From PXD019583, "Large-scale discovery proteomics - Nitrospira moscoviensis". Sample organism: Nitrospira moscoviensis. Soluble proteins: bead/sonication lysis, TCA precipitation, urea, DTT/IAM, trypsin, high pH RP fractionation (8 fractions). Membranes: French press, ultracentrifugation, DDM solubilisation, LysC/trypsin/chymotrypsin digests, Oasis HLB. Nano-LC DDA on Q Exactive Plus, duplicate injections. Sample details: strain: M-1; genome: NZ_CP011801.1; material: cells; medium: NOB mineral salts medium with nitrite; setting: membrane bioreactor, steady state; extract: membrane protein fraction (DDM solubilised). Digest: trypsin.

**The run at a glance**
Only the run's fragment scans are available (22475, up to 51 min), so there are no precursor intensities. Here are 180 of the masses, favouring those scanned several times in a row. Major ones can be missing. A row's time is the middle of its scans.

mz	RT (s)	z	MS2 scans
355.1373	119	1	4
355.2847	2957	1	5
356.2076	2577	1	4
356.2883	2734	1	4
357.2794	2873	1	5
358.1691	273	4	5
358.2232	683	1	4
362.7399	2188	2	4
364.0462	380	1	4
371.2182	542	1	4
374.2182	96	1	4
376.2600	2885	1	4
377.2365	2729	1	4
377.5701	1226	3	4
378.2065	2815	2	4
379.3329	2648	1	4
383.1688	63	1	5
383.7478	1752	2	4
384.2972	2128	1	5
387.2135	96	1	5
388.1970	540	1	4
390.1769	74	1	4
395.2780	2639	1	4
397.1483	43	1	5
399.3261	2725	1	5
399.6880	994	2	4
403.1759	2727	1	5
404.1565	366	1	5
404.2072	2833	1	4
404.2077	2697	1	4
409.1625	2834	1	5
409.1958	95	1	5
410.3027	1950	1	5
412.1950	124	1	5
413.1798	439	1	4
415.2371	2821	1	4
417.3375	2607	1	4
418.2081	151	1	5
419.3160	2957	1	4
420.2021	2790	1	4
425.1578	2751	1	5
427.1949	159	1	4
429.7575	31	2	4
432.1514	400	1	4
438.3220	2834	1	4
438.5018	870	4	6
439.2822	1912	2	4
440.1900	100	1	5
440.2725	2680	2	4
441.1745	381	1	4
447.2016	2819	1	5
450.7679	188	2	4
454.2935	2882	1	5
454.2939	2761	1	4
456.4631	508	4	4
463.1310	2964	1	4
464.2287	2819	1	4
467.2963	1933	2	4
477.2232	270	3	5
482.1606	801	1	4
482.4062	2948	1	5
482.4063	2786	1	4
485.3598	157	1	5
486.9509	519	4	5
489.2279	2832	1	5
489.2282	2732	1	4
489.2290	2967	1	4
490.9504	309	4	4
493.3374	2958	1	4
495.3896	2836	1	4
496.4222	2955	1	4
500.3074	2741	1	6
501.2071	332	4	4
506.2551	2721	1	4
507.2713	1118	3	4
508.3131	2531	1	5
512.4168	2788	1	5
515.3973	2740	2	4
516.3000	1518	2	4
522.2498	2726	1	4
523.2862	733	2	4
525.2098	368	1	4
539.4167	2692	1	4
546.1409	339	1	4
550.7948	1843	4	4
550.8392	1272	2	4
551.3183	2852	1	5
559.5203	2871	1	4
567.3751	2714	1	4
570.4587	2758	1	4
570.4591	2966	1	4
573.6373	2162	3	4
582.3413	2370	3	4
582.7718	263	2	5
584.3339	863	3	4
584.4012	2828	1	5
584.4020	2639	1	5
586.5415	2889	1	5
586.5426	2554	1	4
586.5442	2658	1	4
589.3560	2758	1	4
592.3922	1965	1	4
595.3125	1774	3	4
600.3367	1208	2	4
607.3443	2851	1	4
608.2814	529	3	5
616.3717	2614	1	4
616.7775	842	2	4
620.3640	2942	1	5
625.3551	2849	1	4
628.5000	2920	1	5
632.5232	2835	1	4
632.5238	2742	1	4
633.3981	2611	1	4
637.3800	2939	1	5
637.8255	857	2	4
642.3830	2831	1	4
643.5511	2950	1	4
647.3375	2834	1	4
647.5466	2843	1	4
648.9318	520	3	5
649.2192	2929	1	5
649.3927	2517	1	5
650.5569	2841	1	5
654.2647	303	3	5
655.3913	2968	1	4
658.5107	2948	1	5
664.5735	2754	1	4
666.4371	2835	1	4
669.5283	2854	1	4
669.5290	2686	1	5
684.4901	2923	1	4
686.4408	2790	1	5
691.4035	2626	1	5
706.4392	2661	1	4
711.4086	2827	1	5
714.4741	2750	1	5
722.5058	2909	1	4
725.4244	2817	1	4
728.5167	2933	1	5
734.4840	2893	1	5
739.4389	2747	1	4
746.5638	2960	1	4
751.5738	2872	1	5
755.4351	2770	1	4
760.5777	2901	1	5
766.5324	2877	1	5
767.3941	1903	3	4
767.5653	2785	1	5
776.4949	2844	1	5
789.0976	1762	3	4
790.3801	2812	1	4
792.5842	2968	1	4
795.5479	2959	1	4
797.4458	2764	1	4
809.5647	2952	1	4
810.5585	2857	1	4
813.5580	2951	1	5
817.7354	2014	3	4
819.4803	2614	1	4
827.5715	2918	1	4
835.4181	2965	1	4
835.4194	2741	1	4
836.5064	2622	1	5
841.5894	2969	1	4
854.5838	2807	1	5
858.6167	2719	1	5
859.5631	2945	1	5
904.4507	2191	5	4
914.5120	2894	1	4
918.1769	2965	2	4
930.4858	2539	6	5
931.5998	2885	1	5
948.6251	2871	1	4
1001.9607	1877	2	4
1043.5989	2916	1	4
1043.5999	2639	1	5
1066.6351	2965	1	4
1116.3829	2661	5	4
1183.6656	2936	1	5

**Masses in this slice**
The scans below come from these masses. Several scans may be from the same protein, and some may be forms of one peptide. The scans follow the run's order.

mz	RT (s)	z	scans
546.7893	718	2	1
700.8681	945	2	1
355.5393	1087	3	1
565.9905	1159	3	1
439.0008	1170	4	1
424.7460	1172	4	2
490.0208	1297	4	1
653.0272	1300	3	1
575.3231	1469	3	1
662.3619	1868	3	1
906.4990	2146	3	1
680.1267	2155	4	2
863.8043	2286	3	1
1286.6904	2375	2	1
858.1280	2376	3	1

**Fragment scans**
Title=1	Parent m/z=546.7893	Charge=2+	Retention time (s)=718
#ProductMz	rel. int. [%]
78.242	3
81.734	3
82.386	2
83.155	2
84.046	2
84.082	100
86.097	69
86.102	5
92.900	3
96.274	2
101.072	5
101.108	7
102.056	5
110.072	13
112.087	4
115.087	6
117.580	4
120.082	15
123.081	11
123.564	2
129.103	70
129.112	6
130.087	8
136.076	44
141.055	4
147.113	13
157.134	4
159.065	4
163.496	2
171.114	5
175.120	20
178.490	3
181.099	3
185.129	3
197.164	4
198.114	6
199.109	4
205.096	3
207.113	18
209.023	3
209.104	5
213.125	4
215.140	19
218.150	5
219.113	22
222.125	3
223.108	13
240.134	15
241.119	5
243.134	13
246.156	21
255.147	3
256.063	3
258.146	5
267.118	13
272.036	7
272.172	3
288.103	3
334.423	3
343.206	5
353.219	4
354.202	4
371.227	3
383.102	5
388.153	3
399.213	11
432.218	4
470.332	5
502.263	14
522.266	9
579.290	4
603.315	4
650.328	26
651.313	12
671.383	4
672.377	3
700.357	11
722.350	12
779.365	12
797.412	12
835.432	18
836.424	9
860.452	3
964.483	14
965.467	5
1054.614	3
Candidate peptides:
1. KELAEFEAR [99%]
Ions assigned: {"175.12": "y1", "246.16": "y2", "522.27": "y4", "651.31": "y5", "722.35": "y6", "835.43": "y7", "964.48": "y8", "258.15": "b2", "371.23": "b3", "240.13": "b2-H2O", "241.12": "b2-NH3", "353.22": "b3-H2O", "354.20": "b3-NH3", "213.13": "b4-NH3(2+)", "101.11": "a1", "84.05": "imm(E-H2O)", "84.08": "imm(K-NH3)", "86.10": "imm(L/I)", "102.06": "imm(E)", "112.09": "imm(R-NH3)", "120.08": "imm(F)"}

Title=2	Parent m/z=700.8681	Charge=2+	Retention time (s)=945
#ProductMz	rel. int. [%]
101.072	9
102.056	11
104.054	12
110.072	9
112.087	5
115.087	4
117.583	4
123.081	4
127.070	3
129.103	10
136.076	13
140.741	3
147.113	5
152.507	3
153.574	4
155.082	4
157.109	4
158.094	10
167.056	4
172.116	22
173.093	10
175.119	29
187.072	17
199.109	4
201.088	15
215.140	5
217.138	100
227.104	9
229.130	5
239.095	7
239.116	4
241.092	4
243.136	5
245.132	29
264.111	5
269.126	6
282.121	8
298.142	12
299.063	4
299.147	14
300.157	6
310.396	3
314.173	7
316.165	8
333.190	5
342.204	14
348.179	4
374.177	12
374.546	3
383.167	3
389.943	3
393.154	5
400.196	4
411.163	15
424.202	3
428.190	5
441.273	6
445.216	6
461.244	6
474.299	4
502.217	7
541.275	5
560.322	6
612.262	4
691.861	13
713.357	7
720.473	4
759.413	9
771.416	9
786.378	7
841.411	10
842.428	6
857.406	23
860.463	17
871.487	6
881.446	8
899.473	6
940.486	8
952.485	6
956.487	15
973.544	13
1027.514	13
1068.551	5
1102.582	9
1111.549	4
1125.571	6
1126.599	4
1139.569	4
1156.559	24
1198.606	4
Candidate peptides:
1. (fo)-NRELTAQVQSAR [85%]
2. something else [15%]
Ions assigned: {"175.12": "y1", "333.19": "y3", "461.24": "y4", "560.32": "y5", "759.41": "y7", "860.46": "y8", "973.54": "y9", "1102.58": "y10", "299.15": "b2", "428.19": "b3", "541.28": "b4", "713.36": "b6", "841.41": "b7", "940.49": "b8", "1068.55": "b9", "157.11": "y1-H2O", "158.09": "y1-NH3", "229.13": "y2-NH3", "316.17": "y3-NH3", "282.12": "b2-NH3", "411.16": "b3-NH3", "348.18": "b6-H2O(2+)", "400.20": "a3", "691.86": "p-H2O(2+)", "101.07": "imm(Q)", "102.06": "imm(E)", "112.09": "imm(R-NH3)"}

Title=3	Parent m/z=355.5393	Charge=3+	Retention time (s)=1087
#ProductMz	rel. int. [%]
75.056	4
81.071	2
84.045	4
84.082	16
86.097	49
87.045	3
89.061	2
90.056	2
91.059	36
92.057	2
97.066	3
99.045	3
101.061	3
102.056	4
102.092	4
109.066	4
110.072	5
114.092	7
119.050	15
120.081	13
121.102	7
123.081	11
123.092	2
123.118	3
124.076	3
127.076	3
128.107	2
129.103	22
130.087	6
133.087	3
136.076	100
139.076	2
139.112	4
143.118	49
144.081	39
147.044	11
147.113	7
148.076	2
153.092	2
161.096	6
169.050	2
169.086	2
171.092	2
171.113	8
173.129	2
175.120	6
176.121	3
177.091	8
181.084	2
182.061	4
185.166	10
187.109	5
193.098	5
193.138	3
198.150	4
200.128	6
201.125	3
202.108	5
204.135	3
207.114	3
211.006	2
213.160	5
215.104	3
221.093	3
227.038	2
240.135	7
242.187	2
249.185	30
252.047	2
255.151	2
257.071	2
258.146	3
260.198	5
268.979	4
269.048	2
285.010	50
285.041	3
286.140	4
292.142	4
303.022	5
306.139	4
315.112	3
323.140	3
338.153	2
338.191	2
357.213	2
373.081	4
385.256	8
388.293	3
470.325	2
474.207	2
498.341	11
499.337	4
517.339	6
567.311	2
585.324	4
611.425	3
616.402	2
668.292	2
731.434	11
Candidate peptides:
1. YGIDVEKLK [99%]
Ions assigned: {"147.11": "y1", "260.20": "y2", "388.29": "y3", "517.34": "y4", "616.40": "y5", "731.43": "y6", "221.09": "b2", "129.10": "y1-H2O", "130.09": "y1-NH3", "242.19": "y2-H2O", "357.21": "y6-H2O(2+)", "193.10": "a2", "286.14": "internal GID", "84.05": "imm(E-H2O)", "84.08": "imm(K-NH3)", "86.10": "imm(L/I)", "102.06": "imm(E)", "136.08": "imm(Y)"}

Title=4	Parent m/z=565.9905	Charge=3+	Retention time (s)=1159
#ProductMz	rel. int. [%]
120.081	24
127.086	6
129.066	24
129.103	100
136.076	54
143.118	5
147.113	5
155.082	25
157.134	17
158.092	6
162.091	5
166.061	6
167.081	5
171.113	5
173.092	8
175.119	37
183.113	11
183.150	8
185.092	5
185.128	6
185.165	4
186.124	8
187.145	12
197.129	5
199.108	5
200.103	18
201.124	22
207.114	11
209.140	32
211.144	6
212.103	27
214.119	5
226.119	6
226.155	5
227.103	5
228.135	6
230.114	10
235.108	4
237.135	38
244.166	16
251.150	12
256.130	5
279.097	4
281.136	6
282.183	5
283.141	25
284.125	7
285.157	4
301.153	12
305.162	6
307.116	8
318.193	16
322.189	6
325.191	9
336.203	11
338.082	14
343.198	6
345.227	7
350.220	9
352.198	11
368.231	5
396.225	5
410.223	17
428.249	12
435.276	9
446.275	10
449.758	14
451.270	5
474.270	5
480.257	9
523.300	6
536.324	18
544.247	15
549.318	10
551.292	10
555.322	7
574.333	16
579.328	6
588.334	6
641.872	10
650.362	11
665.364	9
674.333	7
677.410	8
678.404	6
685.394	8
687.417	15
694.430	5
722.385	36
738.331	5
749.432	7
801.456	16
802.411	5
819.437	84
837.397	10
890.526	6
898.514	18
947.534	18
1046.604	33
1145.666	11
Candidate peptides:
1. AGATIHVVKPGETLFR [99%]
Ions assigned: {"175.12": "y1", "322.19": "y2", "435.28": "y3", "536.32": "y4", "665.36": "y5", "722.39": "y6", "819.44": "y7", "410.22": "y7(2+)", "947.53": "y8", "474.27": "y8(2+)", "1046.60": "y9", "1145.67": "y10", "641.87": "y11(2+)", "129.07": "b2", "200.10": "b3", "301.15": "b4", "551.29": "b6", "650.36": "b7", "749.43": "b8", "158.09": "y1-NH3", "305.16": "y2-NH3", "802.41": "y7-NH3", "283.14": "b4-H2O", "396.23": "b5-H2O", "523.30": "a6", "212.10": "internal GAT-H2O", "230.11": "internal GAT", "284.13": "internal PGE", "336.20": "internal HVV", "343.20": "internal GATI", "350.22": "internal IHV", "352.20": "internal TIH", "451.27": "internal TIHV", "120.08": "imm(F)"}

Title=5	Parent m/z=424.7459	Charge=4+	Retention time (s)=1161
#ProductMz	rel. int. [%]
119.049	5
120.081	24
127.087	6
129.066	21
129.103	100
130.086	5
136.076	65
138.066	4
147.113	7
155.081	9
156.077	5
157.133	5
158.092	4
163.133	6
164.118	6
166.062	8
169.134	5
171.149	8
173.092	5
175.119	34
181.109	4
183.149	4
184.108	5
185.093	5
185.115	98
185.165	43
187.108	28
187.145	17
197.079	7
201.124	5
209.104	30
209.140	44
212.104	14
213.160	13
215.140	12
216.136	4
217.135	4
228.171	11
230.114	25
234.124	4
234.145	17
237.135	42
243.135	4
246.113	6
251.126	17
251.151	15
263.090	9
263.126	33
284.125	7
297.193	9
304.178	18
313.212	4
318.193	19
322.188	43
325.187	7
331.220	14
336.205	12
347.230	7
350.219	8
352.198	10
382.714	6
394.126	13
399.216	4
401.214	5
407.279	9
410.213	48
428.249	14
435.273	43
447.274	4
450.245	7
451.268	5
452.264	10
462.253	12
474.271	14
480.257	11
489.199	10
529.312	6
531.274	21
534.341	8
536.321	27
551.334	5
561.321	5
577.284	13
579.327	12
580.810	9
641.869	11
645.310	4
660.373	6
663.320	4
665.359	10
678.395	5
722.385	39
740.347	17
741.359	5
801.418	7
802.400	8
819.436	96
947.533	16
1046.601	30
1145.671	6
Same neutral mass as scan 4, in a different charge state and at about the same time. Shared peaks include that scan's y5, y6, y7, y8, y8(2+), y9, y10 and y11(2+).
Candidate peptides:
1. AGATIHVVKPGETLFR [98%]
Ions assigned: {"175.12": "y1", "322.19": "y2", "435.27": "y3", "536.32": "y4", "665.36": "y5", "722.39": "y6", "819.44": "y7", "947.53": "y8", "474.27": "y8(2+)", "1046.60": "y9", "1145.67": "y10", "641.87": "y11(2+)", "428.25": "y11(3+)", "129.07": "b2", "158.09": "y1-NH3", "304.18": "y2-H2O", "401.21": "y7-H2O(2+)", "212.10": "internal GAT-H2O", "230.11": "internal GAT", "284.13": "internal PGE", "336.21": "internal HVV", "350.22": "internal IHV", "352.20": "internal TIH", "451.27": "internal TIHV", "120.08": "imm(F)"}

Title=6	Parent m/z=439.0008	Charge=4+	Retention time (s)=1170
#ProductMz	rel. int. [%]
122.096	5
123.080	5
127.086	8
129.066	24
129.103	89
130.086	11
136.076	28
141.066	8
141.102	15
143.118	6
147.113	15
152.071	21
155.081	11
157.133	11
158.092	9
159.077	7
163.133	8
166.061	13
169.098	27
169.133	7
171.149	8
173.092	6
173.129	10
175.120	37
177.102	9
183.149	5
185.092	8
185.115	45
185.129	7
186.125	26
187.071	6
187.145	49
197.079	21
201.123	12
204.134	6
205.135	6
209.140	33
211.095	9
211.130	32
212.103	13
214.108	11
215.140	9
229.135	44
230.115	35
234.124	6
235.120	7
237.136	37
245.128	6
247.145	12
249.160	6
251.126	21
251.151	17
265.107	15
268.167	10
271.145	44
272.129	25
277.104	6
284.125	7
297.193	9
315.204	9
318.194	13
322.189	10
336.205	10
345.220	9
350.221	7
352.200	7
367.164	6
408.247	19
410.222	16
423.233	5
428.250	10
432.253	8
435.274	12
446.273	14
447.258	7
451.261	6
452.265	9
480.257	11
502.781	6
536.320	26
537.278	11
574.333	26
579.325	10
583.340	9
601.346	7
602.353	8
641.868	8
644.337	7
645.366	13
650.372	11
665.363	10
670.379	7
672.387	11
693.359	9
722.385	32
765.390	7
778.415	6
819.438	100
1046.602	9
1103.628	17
Compared with scan 5, this peptide measures about 57.02 Da heavier. The peaks in common include that scan's b2, y1, y2, y3, y4, y5, y6 and y7. Shifted by that mass, divided by the ion's charge: that scan's y8(2+) to 502.78, y9 to 1103.63, y11(2+) to 670.38, y11(3+) to 447.26.
Candidate peptides:
1. AGATIHVVK(cam)PGETLFR [80%]
2. AGATIH(cam)VVKPGETLFR [5%]
3. something else [15%]
The fragments leave the site open.
Ions assigned (top candidate): {"175.12": "y1", "322.19": "y2", "435.27": "y3", "536.32": "y4", "665.36": "y5", "722.39": "y6", "819.44": "y7", "410.22": "y7(2+)", "502.78": "y8(2+)", "1103.63": "y9", "670.38": "y11(2+)", "447.26": "y11(3+)", "129.07": "b2", "158.09": "y1-NH3", "212.10": "internal GAT-H2O", "230.12": "internal GAT", "284.13": "internal PGE", "336.21": "internal HVV", "350.22": "internal IHV", "352.20": "internal TIH", "423.23": "internal ATIH"}

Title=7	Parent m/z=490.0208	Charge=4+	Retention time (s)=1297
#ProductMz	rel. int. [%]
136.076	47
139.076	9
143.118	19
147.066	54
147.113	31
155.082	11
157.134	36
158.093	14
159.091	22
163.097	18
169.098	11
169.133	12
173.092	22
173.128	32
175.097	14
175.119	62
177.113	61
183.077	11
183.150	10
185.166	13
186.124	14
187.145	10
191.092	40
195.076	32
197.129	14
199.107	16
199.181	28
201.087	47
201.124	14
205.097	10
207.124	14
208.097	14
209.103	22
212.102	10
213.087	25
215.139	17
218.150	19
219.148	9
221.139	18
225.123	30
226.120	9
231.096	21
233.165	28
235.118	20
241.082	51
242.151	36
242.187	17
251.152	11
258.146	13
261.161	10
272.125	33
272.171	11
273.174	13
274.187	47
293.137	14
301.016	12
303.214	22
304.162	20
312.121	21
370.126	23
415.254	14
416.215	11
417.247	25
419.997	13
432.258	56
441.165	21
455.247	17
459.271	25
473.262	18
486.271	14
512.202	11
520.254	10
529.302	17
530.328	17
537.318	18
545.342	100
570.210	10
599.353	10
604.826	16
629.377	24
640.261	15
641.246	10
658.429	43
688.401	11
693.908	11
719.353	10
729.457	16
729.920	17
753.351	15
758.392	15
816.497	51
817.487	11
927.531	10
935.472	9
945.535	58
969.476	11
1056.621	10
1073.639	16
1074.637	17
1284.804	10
Candidate peptides:
1. LQEEAEAIKESALLERK [99%]
Ions assigned: {"147.11": "y1", "303.21": "y2", "432.26": "y3", "545.34": "y4", "273.17": "y4(2+)", "658.43": "y5", "729.46": "y6", "816.50": "y7", "945.54": "y8", "1073.64": "y9", "537.32": "y9(2+)", "629.38": "y11(2+)", "693.91": "y12(2+)", "242.15": "b2", "927.53": "y8-H2O", "1056.62": "y9-NH3", "225.12": "b2-NH3", "753.35": "b7-H2O", "272.13": "internal AEA", "416.22": "internal KESA", "1074.64": "y9+i"}

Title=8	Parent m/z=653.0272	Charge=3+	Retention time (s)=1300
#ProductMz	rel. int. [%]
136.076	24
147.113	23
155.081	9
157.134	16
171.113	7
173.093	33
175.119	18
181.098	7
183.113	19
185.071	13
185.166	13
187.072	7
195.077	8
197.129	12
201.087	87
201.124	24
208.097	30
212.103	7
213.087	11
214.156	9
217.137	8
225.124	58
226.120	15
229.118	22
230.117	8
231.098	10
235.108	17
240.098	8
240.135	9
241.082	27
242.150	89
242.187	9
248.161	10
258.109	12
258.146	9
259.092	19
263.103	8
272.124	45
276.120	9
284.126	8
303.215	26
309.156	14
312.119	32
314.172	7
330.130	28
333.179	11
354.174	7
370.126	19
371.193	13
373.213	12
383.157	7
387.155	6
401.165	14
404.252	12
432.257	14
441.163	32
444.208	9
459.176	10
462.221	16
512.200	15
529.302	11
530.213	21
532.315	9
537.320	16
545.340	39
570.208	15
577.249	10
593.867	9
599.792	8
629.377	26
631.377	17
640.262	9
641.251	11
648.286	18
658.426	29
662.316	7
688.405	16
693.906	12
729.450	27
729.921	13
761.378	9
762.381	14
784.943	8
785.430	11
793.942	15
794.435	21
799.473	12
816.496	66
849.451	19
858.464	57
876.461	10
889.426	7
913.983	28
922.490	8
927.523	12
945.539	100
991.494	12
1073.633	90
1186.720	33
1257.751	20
The same neutral mass as scan 7, in a different charge state and at about the same time. Recurring here: scan 7's y4, y5, y7, y8, y9, y9(2+), y11(2+) and y12(2+).
Candidate peptides:
1. LQEEAEAIKESALLERK [99%]
Ions assigned: {"147.11": "y1", "303.22": "y2", "432.26": "y3", "545.34": "y4", "658.43": "y5", "816.50": "y7", "945.54": "y8", "1073.63": "y9", "537.32": "y9(2+)", "1186.72": "y10", "593.87": "y10(2+)", "1257.75": "y11", "629.38": "y11(2+)", "693.91": "y12(2+)", "793.94": "y14(2+)", "858.46": "y15(2+)", "922.49": "y16(2+)", "242.15": "b2", "371.19": "b3", "799.47": "y7-NH3", "927.52": "y8-H2O", "784.94": "y14-H2O(2+)", "785.43": "y14-NH3(2+)", "849.45": "y15-H2O(2+)", "913.98": "y16-NH3(2+)", "225.12": "b2-NH3", "214.16": "a2", "173.09": "internal EA-CO", "201.09": "internal EA", "231.10": "internal EE-CO", "240.10": "internal QE-H2O", "240.14": "internal KE-H2O", "241.08": "internal EE-H2O", "242.19": "internal IK", "258.11": "internal QE", "258.15": "internal KE", "259.09": "internal EE", "272.12": "internal AEA", "312.12": "internal EEA-H2O", "314.17": "internal EAI", "330.13": "internal EEA", "401.17": "internal EAEA", "459.18": "internal EEAE"}

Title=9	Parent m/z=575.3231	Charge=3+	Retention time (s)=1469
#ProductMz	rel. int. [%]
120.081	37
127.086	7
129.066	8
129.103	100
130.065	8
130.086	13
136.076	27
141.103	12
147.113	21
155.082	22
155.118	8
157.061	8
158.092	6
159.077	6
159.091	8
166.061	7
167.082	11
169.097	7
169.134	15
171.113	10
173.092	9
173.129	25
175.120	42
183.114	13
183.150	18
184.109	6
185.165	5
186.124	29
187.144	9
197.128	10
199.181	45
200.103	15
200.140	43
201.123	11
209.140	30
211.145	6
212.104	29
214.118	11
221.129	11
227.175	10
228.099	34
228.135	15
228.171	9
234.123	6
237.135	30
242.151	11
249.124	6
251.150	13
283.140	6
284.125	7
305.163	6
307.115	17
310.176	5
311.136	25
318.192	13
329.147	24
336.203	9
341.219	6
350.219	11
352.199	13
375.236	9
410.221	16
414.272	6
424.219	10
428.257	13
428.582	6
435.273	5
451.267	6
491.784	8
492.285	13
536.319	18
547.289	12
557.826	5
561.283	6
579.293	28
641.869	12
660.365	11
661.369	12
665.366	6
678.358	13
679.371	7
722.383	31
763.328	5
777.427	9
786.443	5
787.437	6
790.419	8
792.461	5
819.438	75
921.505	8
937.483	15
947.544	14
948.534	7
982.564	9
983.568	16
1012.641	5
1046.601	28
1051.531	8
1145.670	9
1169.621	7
Compared with scan 5, the neutral mass is about 27.99 Da heavier. Shared peaks include that scan's y3, y4, y5, y6, y7, y9, y10 and y11(2+). Moved by the same mass: that scan's b2 to 157.06.
Candidate peptides:
1. (fo)-AGATIHVVKPGETLFR [85%]
2. something else [15%]
Ions assigned: {"175.12": "y1", "435.27": "y3", "536.32": "y4", "665.37": "y5", "722.38": "y6", "819.44": "y7", "410.22": "y7(2+)", "1046.60": "y9", "1145.67": "y10", "641.87": "y11(2+)", "157.06": "b2", "228.10": "b3", "329.15": "b4", "579.29": "b6", "678.36": "b7", "777.43": "b8", "158.09": "y1-NH3", "305.16": "y2-NH3", "311.14": "b4-H2O", "424.22": "b5-H2O", "561.28": "b6-H2O", "129.07": "a2", "200.10": "a3", "284.13": "internal PGE", "336.20": "internal HVV", "350.22": "internal IHV", "352.20": "internal TIH", "451.27": "internal TIHV", "120.08": "imm(F)"}

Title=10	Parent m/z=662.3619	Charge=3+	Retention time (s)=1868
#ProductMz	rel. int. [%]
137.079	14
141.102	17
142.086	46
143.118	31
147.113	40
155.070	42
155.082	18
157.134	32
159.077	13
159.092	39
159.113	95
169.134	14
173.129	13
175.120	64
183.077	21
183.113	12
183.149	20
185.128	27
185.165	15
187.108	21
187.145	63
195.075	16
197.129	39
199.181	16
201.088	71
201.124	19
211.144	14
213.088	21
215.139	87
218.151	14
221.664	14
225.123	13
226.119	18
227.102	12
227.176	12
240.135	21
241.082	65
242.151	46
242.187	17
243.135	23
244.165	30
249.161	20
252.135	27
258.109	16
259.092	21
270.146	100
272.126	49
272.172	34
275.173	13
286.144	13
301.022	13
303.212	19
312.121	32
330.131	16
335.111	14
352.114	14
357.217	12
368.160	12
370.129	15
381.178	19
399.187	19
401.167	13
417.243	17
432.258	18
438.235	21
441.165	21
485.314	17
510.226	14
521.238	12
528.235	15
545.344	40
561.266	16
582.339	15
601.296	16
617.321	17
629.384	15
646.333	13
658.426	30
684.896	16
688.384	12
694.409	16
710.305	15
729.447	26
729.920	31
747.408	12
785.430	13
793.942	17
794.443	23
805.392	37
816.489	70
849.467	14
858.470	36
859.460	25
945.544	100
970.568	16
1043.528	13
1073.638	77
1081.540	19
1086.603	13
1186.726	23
Compared with scan 8, the neutral mass is about 28.00 Da heavier. Shared peaks include that scan's y5, y7, y8, y9, y10, y11(2+), y14(2+) and y15(2+). Moved by the same mass: that scan's b3 to 399.19.
Candidate peptides:
1. (fo)-LQEEAEAIKESALLERK [90%]
Ions assigned: {"147.11": "y1", "303.21": "y2", "432.26": "y3", "545.34": "y4", "658.43": "y5", "816.49": "y7", "945.54": "y8", "1073.64": "y9", "1186.73": "y10", "629.38": "y11(2+)", "793.94": "y14(2+)", "858.47": "y15(2+)", "142.09": "b1", "270.15": "b2", "399.19": "b3", "528.24": "b4", "684.90": "y12-H2O(2+)", "785.43": "y14-NH3(2+)", "849.47": "y15-H2O(2+)", "252.14": "b2-H2O", "381.18": "b3-H2O", "510.23": "b4-H2O", "710.31": "b6-H2O", "242.15": "a2", "272.13": "internal AEA", "312.12": "internal EEA-H2O", "330.13": "internal EEA", "401.17": "internal EAEA", "794.44": "y14(2+)+i"}

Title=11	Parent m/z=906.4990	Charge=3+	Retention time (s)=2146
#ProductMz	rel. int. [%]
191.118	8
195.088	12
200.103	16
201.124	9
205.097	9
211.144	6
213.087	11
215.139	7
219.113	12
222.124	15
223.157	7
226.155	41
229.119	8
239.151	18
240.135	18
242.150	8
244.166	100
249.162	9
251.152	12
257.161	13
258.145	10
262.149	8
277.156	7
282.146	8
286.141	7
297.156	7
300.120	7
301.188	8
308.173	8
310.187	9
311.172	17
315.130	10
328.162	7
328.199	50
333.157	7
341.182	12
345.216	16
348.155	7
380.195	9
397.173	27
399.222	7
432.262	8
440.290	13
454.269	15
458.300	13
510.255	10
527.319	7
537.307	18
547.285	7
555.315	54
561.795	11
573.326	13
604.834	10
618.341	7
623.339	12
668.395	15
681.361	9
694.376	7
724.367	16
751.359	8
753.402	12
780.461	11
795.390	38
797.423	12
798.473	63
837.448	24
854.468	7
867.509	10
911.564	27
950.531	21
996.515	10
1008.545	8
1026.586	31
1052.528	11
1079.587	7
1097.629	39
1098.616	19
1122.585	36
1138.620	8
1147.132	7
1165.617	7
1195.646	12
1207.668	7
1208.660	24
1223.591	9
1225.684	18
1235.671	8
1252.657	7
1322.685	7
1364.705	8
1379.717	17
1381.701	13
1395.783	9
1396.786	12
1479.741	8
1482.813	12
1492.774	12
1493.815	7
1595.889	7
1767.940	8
Candidate peptides:
1. KQAPPSDLLGDLSGLQADLPKDLTPK [99%]
Ions assigned: {"244.17": "y2", "345.22": "y3", "458.30": "y4", "573.33": "y5", "798.47": "y7", "911.56": "y8", "1026.59": "y9", "1097.63": "y10", "1225.68": "y11", "1395.78": "y13", "1482.81": "y14", "1595.89": "y15", "1767.94": "y17", "1147.13": "y22(2+)", "1195.65": "y23(2+)", "257.16": "b2", "328.20": "b3", "724.37": "b7", "837.45": "b8", "950.53": "b9", "1122.59": "b11", "561.80": "b11(2+)", "1235.67": "b12", "618.34": "b12(2+)", "1322.69": "b13", "1379.72": "b14", "226.16": "y2-H2O", "440.29": "y4-H2O", "555.32": "y5-H2O", "780.46": "y7-H2O", "1207.67": "y11-H2O", "1208.66": "y11-NH3", "604.83": "y11-NH3(2+)", "1138.62": "y22-NH3(2+)", "239.15": "b2-H2O", "240.14": "b2-NH3", "310.19": "b3-H2O", "311.17": "b3-NH3", "681.36": "b14-H2O(2+)", "200.10": "internal QA", "201.12": "internal LS", "211.14": "internal LP", "215.14": "internal LT", "229.12": "internal DL", "242.15": "internal LQ", "258.15": "internal LSG", "282.15": "internal PPS", "286.14": "internal LGD", "297.16": "internal QAP", "300.12": "internal PSD", "315.13": "internal QAD", "341.18": "internal PKD", "397.17": "internal PPSD", "399.22": "internal DLLG", "454.27": "internal DLPK", "510.26": "internal PPSDL", "623.34": "internal PPSDLL", "1396.79": "y13+i"}

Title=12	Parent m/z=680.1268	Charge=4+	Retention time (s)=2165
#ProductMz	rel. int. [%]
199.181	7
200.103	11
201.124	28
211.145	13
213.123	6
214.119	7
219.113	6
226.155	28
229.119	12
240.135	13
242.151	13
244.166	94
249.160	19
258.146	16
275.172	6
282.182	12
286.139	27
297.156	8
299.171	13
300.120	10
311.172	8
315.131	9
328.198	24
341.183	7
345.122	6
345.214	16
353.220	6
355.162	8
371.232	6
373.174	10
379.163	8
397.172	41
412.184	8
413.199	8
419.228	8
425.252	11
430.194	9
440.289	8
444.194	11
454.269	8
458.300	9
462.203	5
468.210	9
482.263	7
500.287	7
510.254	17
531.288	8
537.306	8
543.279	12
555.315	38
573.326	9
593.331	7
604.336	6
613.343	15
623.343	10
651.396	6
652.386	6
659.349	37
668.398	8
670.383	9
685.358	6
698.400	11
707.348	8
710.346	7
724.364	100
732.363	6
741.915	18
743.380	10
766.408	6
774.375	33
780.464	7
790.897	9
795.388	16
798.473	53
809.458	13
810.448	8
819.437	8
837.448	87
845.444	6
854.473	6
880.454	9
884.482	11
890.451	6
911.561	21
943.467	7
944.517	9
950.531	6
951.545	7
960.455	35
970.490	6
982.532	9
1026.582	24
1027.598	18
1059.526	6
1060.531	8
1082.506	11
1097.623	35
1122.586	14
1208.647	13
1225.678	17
The same neutral mass as scan 11, at another charge and at about the same time. The peaks in common include scan 11's y3, y4, y5, y7, y8, y9, y10 and y11.
Candidate peptides:
1. KQAPPSDLLGDLSGLQADLPKDLTPK [99%]
Ions assigned: {"244.17": "y2", "345.21": "y3", "458.30": "y4", "573.33": "y5", "798.47": "y7", "911.56": "y8", "1026.58": "y9", "1097.62": "y10", "1225.68": "y11", "613.34": "y11(2+)", "698.40": "y13(2+)", "741.92": "y14(2+)", "884.48": "y17(2+)", "328.20": "b3", "425.25": "b4", "724.36": "b7", "837.45": "b8", "419.23": "b8(2+)", "950.53": "b9", "1122.59": "b11", "226.16": "y2-H2O", "440.29": "y4-H2O", "555.32": "y5-H2O", "780.46": "y7-H2O", "1208.65": "y11-NH3", "604.34": "y11-H2O(2+)", "240.14": "b2-NH3", "311.17": "b3-NH3", "819.44": "b8-H2O", "809.46": "a8", "200.10": "internal QA", "201.12": "internal LS", "211.15": "internal LP", "229.12": "internal DL", "242.15": "internal LQ", "258.15": "internal LSG", "286.14": "internal LGD", "297.16": "internal QAP", "299.17": "internal GLQ", "300.12": "internal PSD", "315.13": "internal QAD", "341.18": "internal PKD", "371.23": "internal LSGL", "373.17": "internal GDLS", "397.17": "internal PPSD", "454.27": "internal DLPK", "510.25": "internal PPSDL", "623.34": "internal PPSDLL"}

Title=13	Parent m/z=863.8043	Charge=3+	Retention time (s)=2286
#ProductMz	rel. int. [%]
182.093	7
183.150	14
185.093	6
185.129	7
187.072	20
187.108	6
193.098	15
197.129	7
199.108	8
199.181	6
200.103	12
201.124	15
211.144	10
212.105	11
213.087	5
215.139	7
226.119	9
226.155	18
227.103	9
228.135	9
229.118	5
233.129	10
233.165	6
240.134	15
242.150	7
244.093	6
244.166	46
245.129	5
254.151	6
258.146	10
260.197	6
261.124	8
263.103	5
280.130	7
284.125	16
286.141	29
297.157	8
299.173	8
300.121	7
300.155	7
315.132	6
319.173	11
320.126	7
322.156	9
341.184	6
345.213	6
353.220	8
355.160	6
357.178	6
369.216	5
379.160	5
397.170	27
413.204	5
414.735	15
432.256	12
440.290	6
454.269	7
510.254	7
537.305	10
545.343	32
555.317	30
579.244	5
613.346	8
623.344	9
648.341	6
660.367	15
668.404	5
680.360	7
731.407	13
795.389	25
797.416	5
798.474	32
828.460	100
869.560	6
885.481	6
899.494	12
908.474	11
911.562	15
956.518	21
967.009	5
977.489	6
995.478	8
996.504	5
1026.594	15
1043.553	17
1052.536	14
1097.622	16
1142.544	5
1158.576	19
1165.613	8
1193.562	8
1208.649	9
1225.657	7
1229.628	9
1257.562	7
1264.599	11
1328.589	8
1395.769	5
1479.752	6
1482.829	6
Compared with scan 11, this peptide measures about 128.08 Da lighter. The peaks in common include scan 11's y3, y7, y8, y9, y10, y11, y13 and y14.
Candidate peptides:
1. QAPPSDLLGDLSGLQADLPKDLTPK [90%]
Ions assigned: {"244.17": "y2", "345.21": "y3", "798.47": "y7", "911.56": "y8", "1026.59": "y9", "1097.62": "y10", "1225.66": "y11", "613.35": "y11(2+)", "1395.77": "y13", "1482.83": "y14", "200.10": "b2", "297.16": "b3", "226.16": "y2-H2O", "440.29": "y4-H2O", "555.32": "y5-H2O", "1208.65": "y11-NH3", "182.09": "b2-H2O", "280.13": "b3-NH3", "579.24": "b6-NH3", "240.13": "internal LSG-H2O", "258.15": "internal LSG", "286.14": "internal LGD", "299.17": "internal GLQ", "300.12": "internal PSD", "300.16": "internal ADL", "315.13": "internal QAD", "341.18": "internal PKD", "397.17": "internal PPSD", "413.20": "internal PSDL", "454.27": "internal DLPK", "510.25": "internal PPSDL", "623.34": "internal PPSDLL"}

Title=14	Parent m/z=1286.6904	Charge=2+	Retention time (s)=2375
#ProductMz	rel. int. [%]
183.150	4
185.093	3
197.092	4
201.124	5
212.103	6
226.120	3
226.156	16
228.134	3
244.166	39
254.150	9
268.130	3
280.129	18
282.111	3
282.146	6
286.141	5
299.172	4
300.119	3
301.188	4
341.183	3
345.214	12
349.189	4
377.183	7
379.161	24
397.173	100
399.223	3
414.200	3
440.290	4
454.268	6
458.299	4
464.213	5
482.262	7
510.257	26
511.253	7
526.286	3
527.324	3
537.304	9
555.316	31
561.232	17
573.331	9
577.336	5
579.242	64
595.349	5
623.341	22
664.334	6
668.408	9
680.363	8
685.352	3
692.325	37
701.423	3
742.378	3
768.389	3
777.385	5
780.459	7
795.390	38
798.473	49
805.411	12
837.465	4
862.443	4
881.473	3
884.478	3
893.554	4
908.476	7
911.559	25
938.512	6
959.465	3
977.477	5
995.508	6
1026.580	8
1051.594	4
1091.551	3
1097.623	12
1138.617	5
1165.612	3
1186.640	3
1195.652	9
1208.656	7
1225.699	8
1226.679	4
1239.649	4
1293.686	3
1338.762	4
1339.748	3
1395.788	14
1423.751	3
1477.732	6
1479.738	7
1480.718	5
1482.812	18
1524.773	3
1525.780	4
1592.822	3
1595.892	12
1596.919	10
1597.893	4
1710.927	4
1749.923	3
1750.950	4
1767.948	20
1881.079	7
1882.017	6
Compared with scan 13, the neutral mass is about 17.02 Da lighter. The peaks in common include scan 13's y2, y3, y7, y8, y9, y10, y13 and y14. Moved by the same mass: scan 13's b3 to 280.13.
Candidate peptides:
1. (pyro)-QAPPSDLLGDLSGLQADLPKDLTPK [90%]
Ions assigned: {"244.17": "y2", "345.21": "y3", "458.30": "y4", "573.33": "y5", "701.42": "y6", "798.47": "y7", "911.56": "y8", "1026.58": "y9", "1097.62": "y10", "1225.70": "y11", "1338.76": "y12", "1395.79": "y13", "1482.81": "y14", "1595.89": "y15", "1710.93": "y16", "1767.95": "y17", "884.48": "y17(2+)", "1195.65": "y23(2+)", "280.13": "b3", "377.18": "b4", "464.21": "b5", "579.24": "b6", "692.33": "b7", "805.41": "b8", "862.44": "b9", "226.16": "y2-H2O", "440.29": "y4-H2O", "555.32": "y5-H2O", "780.46": "y7-H2O", "893.55": "y8-H2O", "1208.66": "y11-NH3", "1749.92": "y17-H2O", "1750.95": "y17-NH3", "1138.62": "y22-NH3(2+)", "1186.64": "y23-H2O(2+)", "561.23": "b6-H2O", "349.19": "a4", "664.33": "a7", "185.09": "internal PS", "201.12": "internal LS", "282.11": "internal PSD-H2O", "282.15": "internal PPS", "286.14": "internal LGD", "299.17": "internal GLQ", "300.12": "internal PSD", "341.18": "internal PKD", "397.17": "internal PPSD", "399.22": "internal DLLG", "454.27": "internal DLPK", "510.26": "internal PPSDL", "526.29": "internal PSDLL", "623.34": "internal PPSDLL"}

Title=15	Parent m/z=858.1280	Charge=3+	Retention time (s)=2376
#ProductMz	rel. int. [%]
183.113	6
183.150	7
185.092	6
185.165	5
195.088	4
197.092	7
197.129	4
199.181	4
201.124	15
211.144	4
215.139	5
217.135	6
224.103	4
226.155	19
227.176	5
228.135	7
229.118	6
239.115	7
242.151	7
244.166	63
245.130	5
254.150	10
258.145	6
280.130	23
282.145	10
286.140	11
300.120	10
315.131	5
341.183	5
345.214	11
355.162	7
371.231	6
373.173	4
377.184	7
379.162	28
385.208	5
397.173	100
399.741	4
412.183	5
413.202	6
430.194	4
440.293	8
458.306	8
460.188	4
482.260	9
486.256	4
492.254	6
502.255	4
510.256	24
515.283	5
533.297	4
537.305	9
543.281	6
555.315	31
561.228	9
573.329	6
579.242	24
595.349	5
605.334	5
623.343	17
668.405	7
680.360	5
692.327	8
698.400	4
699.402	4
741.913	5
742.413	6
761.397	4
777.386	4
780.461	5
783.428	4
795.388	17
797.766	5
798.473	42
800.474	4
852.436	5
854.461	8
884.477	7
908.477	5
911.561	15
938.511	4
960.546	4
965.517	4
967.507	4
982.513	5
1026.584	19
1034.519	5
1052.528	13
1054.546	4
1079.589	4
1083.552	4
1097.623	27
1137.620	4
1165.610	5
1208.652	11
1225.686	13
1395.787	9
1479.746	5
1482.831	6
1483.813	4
The same neutral mass as scan 14, in a different charge state and at about the same time. Shared peaks include that scan's y7, y8, y9, y10, y11, y13, y14 and y17(2+).
Candidate peptides:
1. (pyro)-QAPPSDLLGDLSGLQADLPKDLTPK [99%]
Ions assigned: {"244.17": "y2", "345.21": "y3", "573.33": "y5", "798.47": "y7", "399.74": "y7(2+)", "911.56": "y8", "1026.58": "y9", "1097.62": "y10", "1225.69": "y11", "1395.79": "y13", "698.40": "y13(2+)", "1482.83": "y14", "741.91": "y14(2+)", "884.48": "y17(2+)", "280.13": "b3", "377.18": "b4", "579.24": "b6", "692.33": "b7", "226.16": "y2-H2O", "440.29": "y4-H2O", "555.32": "y5-H2O", "780.46": "y7-H2O", "1208.65": "y11-NH3", "561.23": "b6-H2O", "258.15": "internal LSG", "282.15": "internal PPS", "286.14": "internal LGD", "300.12": "internal PSD", "315.13": "internal QAD", "341.18": "internal PKD", "371.23": "internal LSGL", "373.17": "internal GDLS", "397.17": "internal PPSD", "413.20": "internal PSDL", "510.26": "internal PPSDL", "623.34": "internal PPSDLL", "742.41": "y14(2+)+i"}

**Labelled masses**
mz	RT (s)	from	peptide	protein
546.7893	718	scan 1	KELAEFEAR	LysM domain-containing protein (A0A0K2GCW8)
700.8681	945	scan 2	(fo)-NRELTAQVQSAR	LysM domain-containing protein (A0A0K2GCW8)
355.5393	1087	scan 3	YGIDVEKLK	LysM domain-containing protein (A0A0K2GCW8)
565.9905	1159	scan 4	AGATIHVVKPGETLFR	LysM domain-containing protein (A0A0K2GCW8)
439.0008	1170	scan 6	AGATIHVVK(cam)PGETLFR (site uncertain)	LysM domain-containing protein (A0A0K2GCW8)
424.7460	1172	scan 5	AGATIHVVKPGETLFR	LysM domain-containing protein (A0A0K2GCW8)
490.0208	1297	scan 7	LQEEAEAIKESALLERK	LysM domain-containing protein (A0A0K2GCW8)
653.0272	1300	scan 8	LQEEAEAIKESALLERK	LysM domain-containing protein (A0A0K2GCW8)
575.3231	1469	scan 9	(fo)-AGATIHVVKPGETLFR	LysM domain-containing protein (A0A0K2GCW8)
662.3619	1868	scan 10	(fo)-LQEEAEAIKESALLERK	LysM domain-containing protein (A0A0K2GCW8)
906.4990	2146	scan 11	KQAPPSDLLGDLSGLQADLPKDLTPK	LysM domain-containing protein (A0A0K2GCW8)
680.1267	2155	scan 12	KQAPPSDLLGDLSGLQADLPKDLTPK	LysM domain-containing protein (A0A0K2GCW8)
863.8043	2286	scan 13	QAPPSDLLGDLSGLQADLPKDLTPK	LysM domain-containing protein (A0A0K2GCW8)
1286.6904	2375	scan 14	(pyro)-QAPPSDLLGDLSGLQADLPKDLTPK	LysM domain-containing protein (A0A0K2GCW8)
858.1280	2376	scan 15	(pyro)-QAPPSDLLGDLSGLQADLPKDLTPK	LysM domain-containing protein (A0A0K2GCW8)

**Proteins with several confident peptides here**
- Scans 1, 2, 3, 4, 5, 6, 7, 8, 9, 10, 11, 12, 13, 14 and 15: 7 peptides of LysM domain-containing protein (NITMOv2_2298, A0A0K2GCW8). These scans cover residues 72-92, 98-114, 130-155, 169-184 and 189-197 of its 218 residues.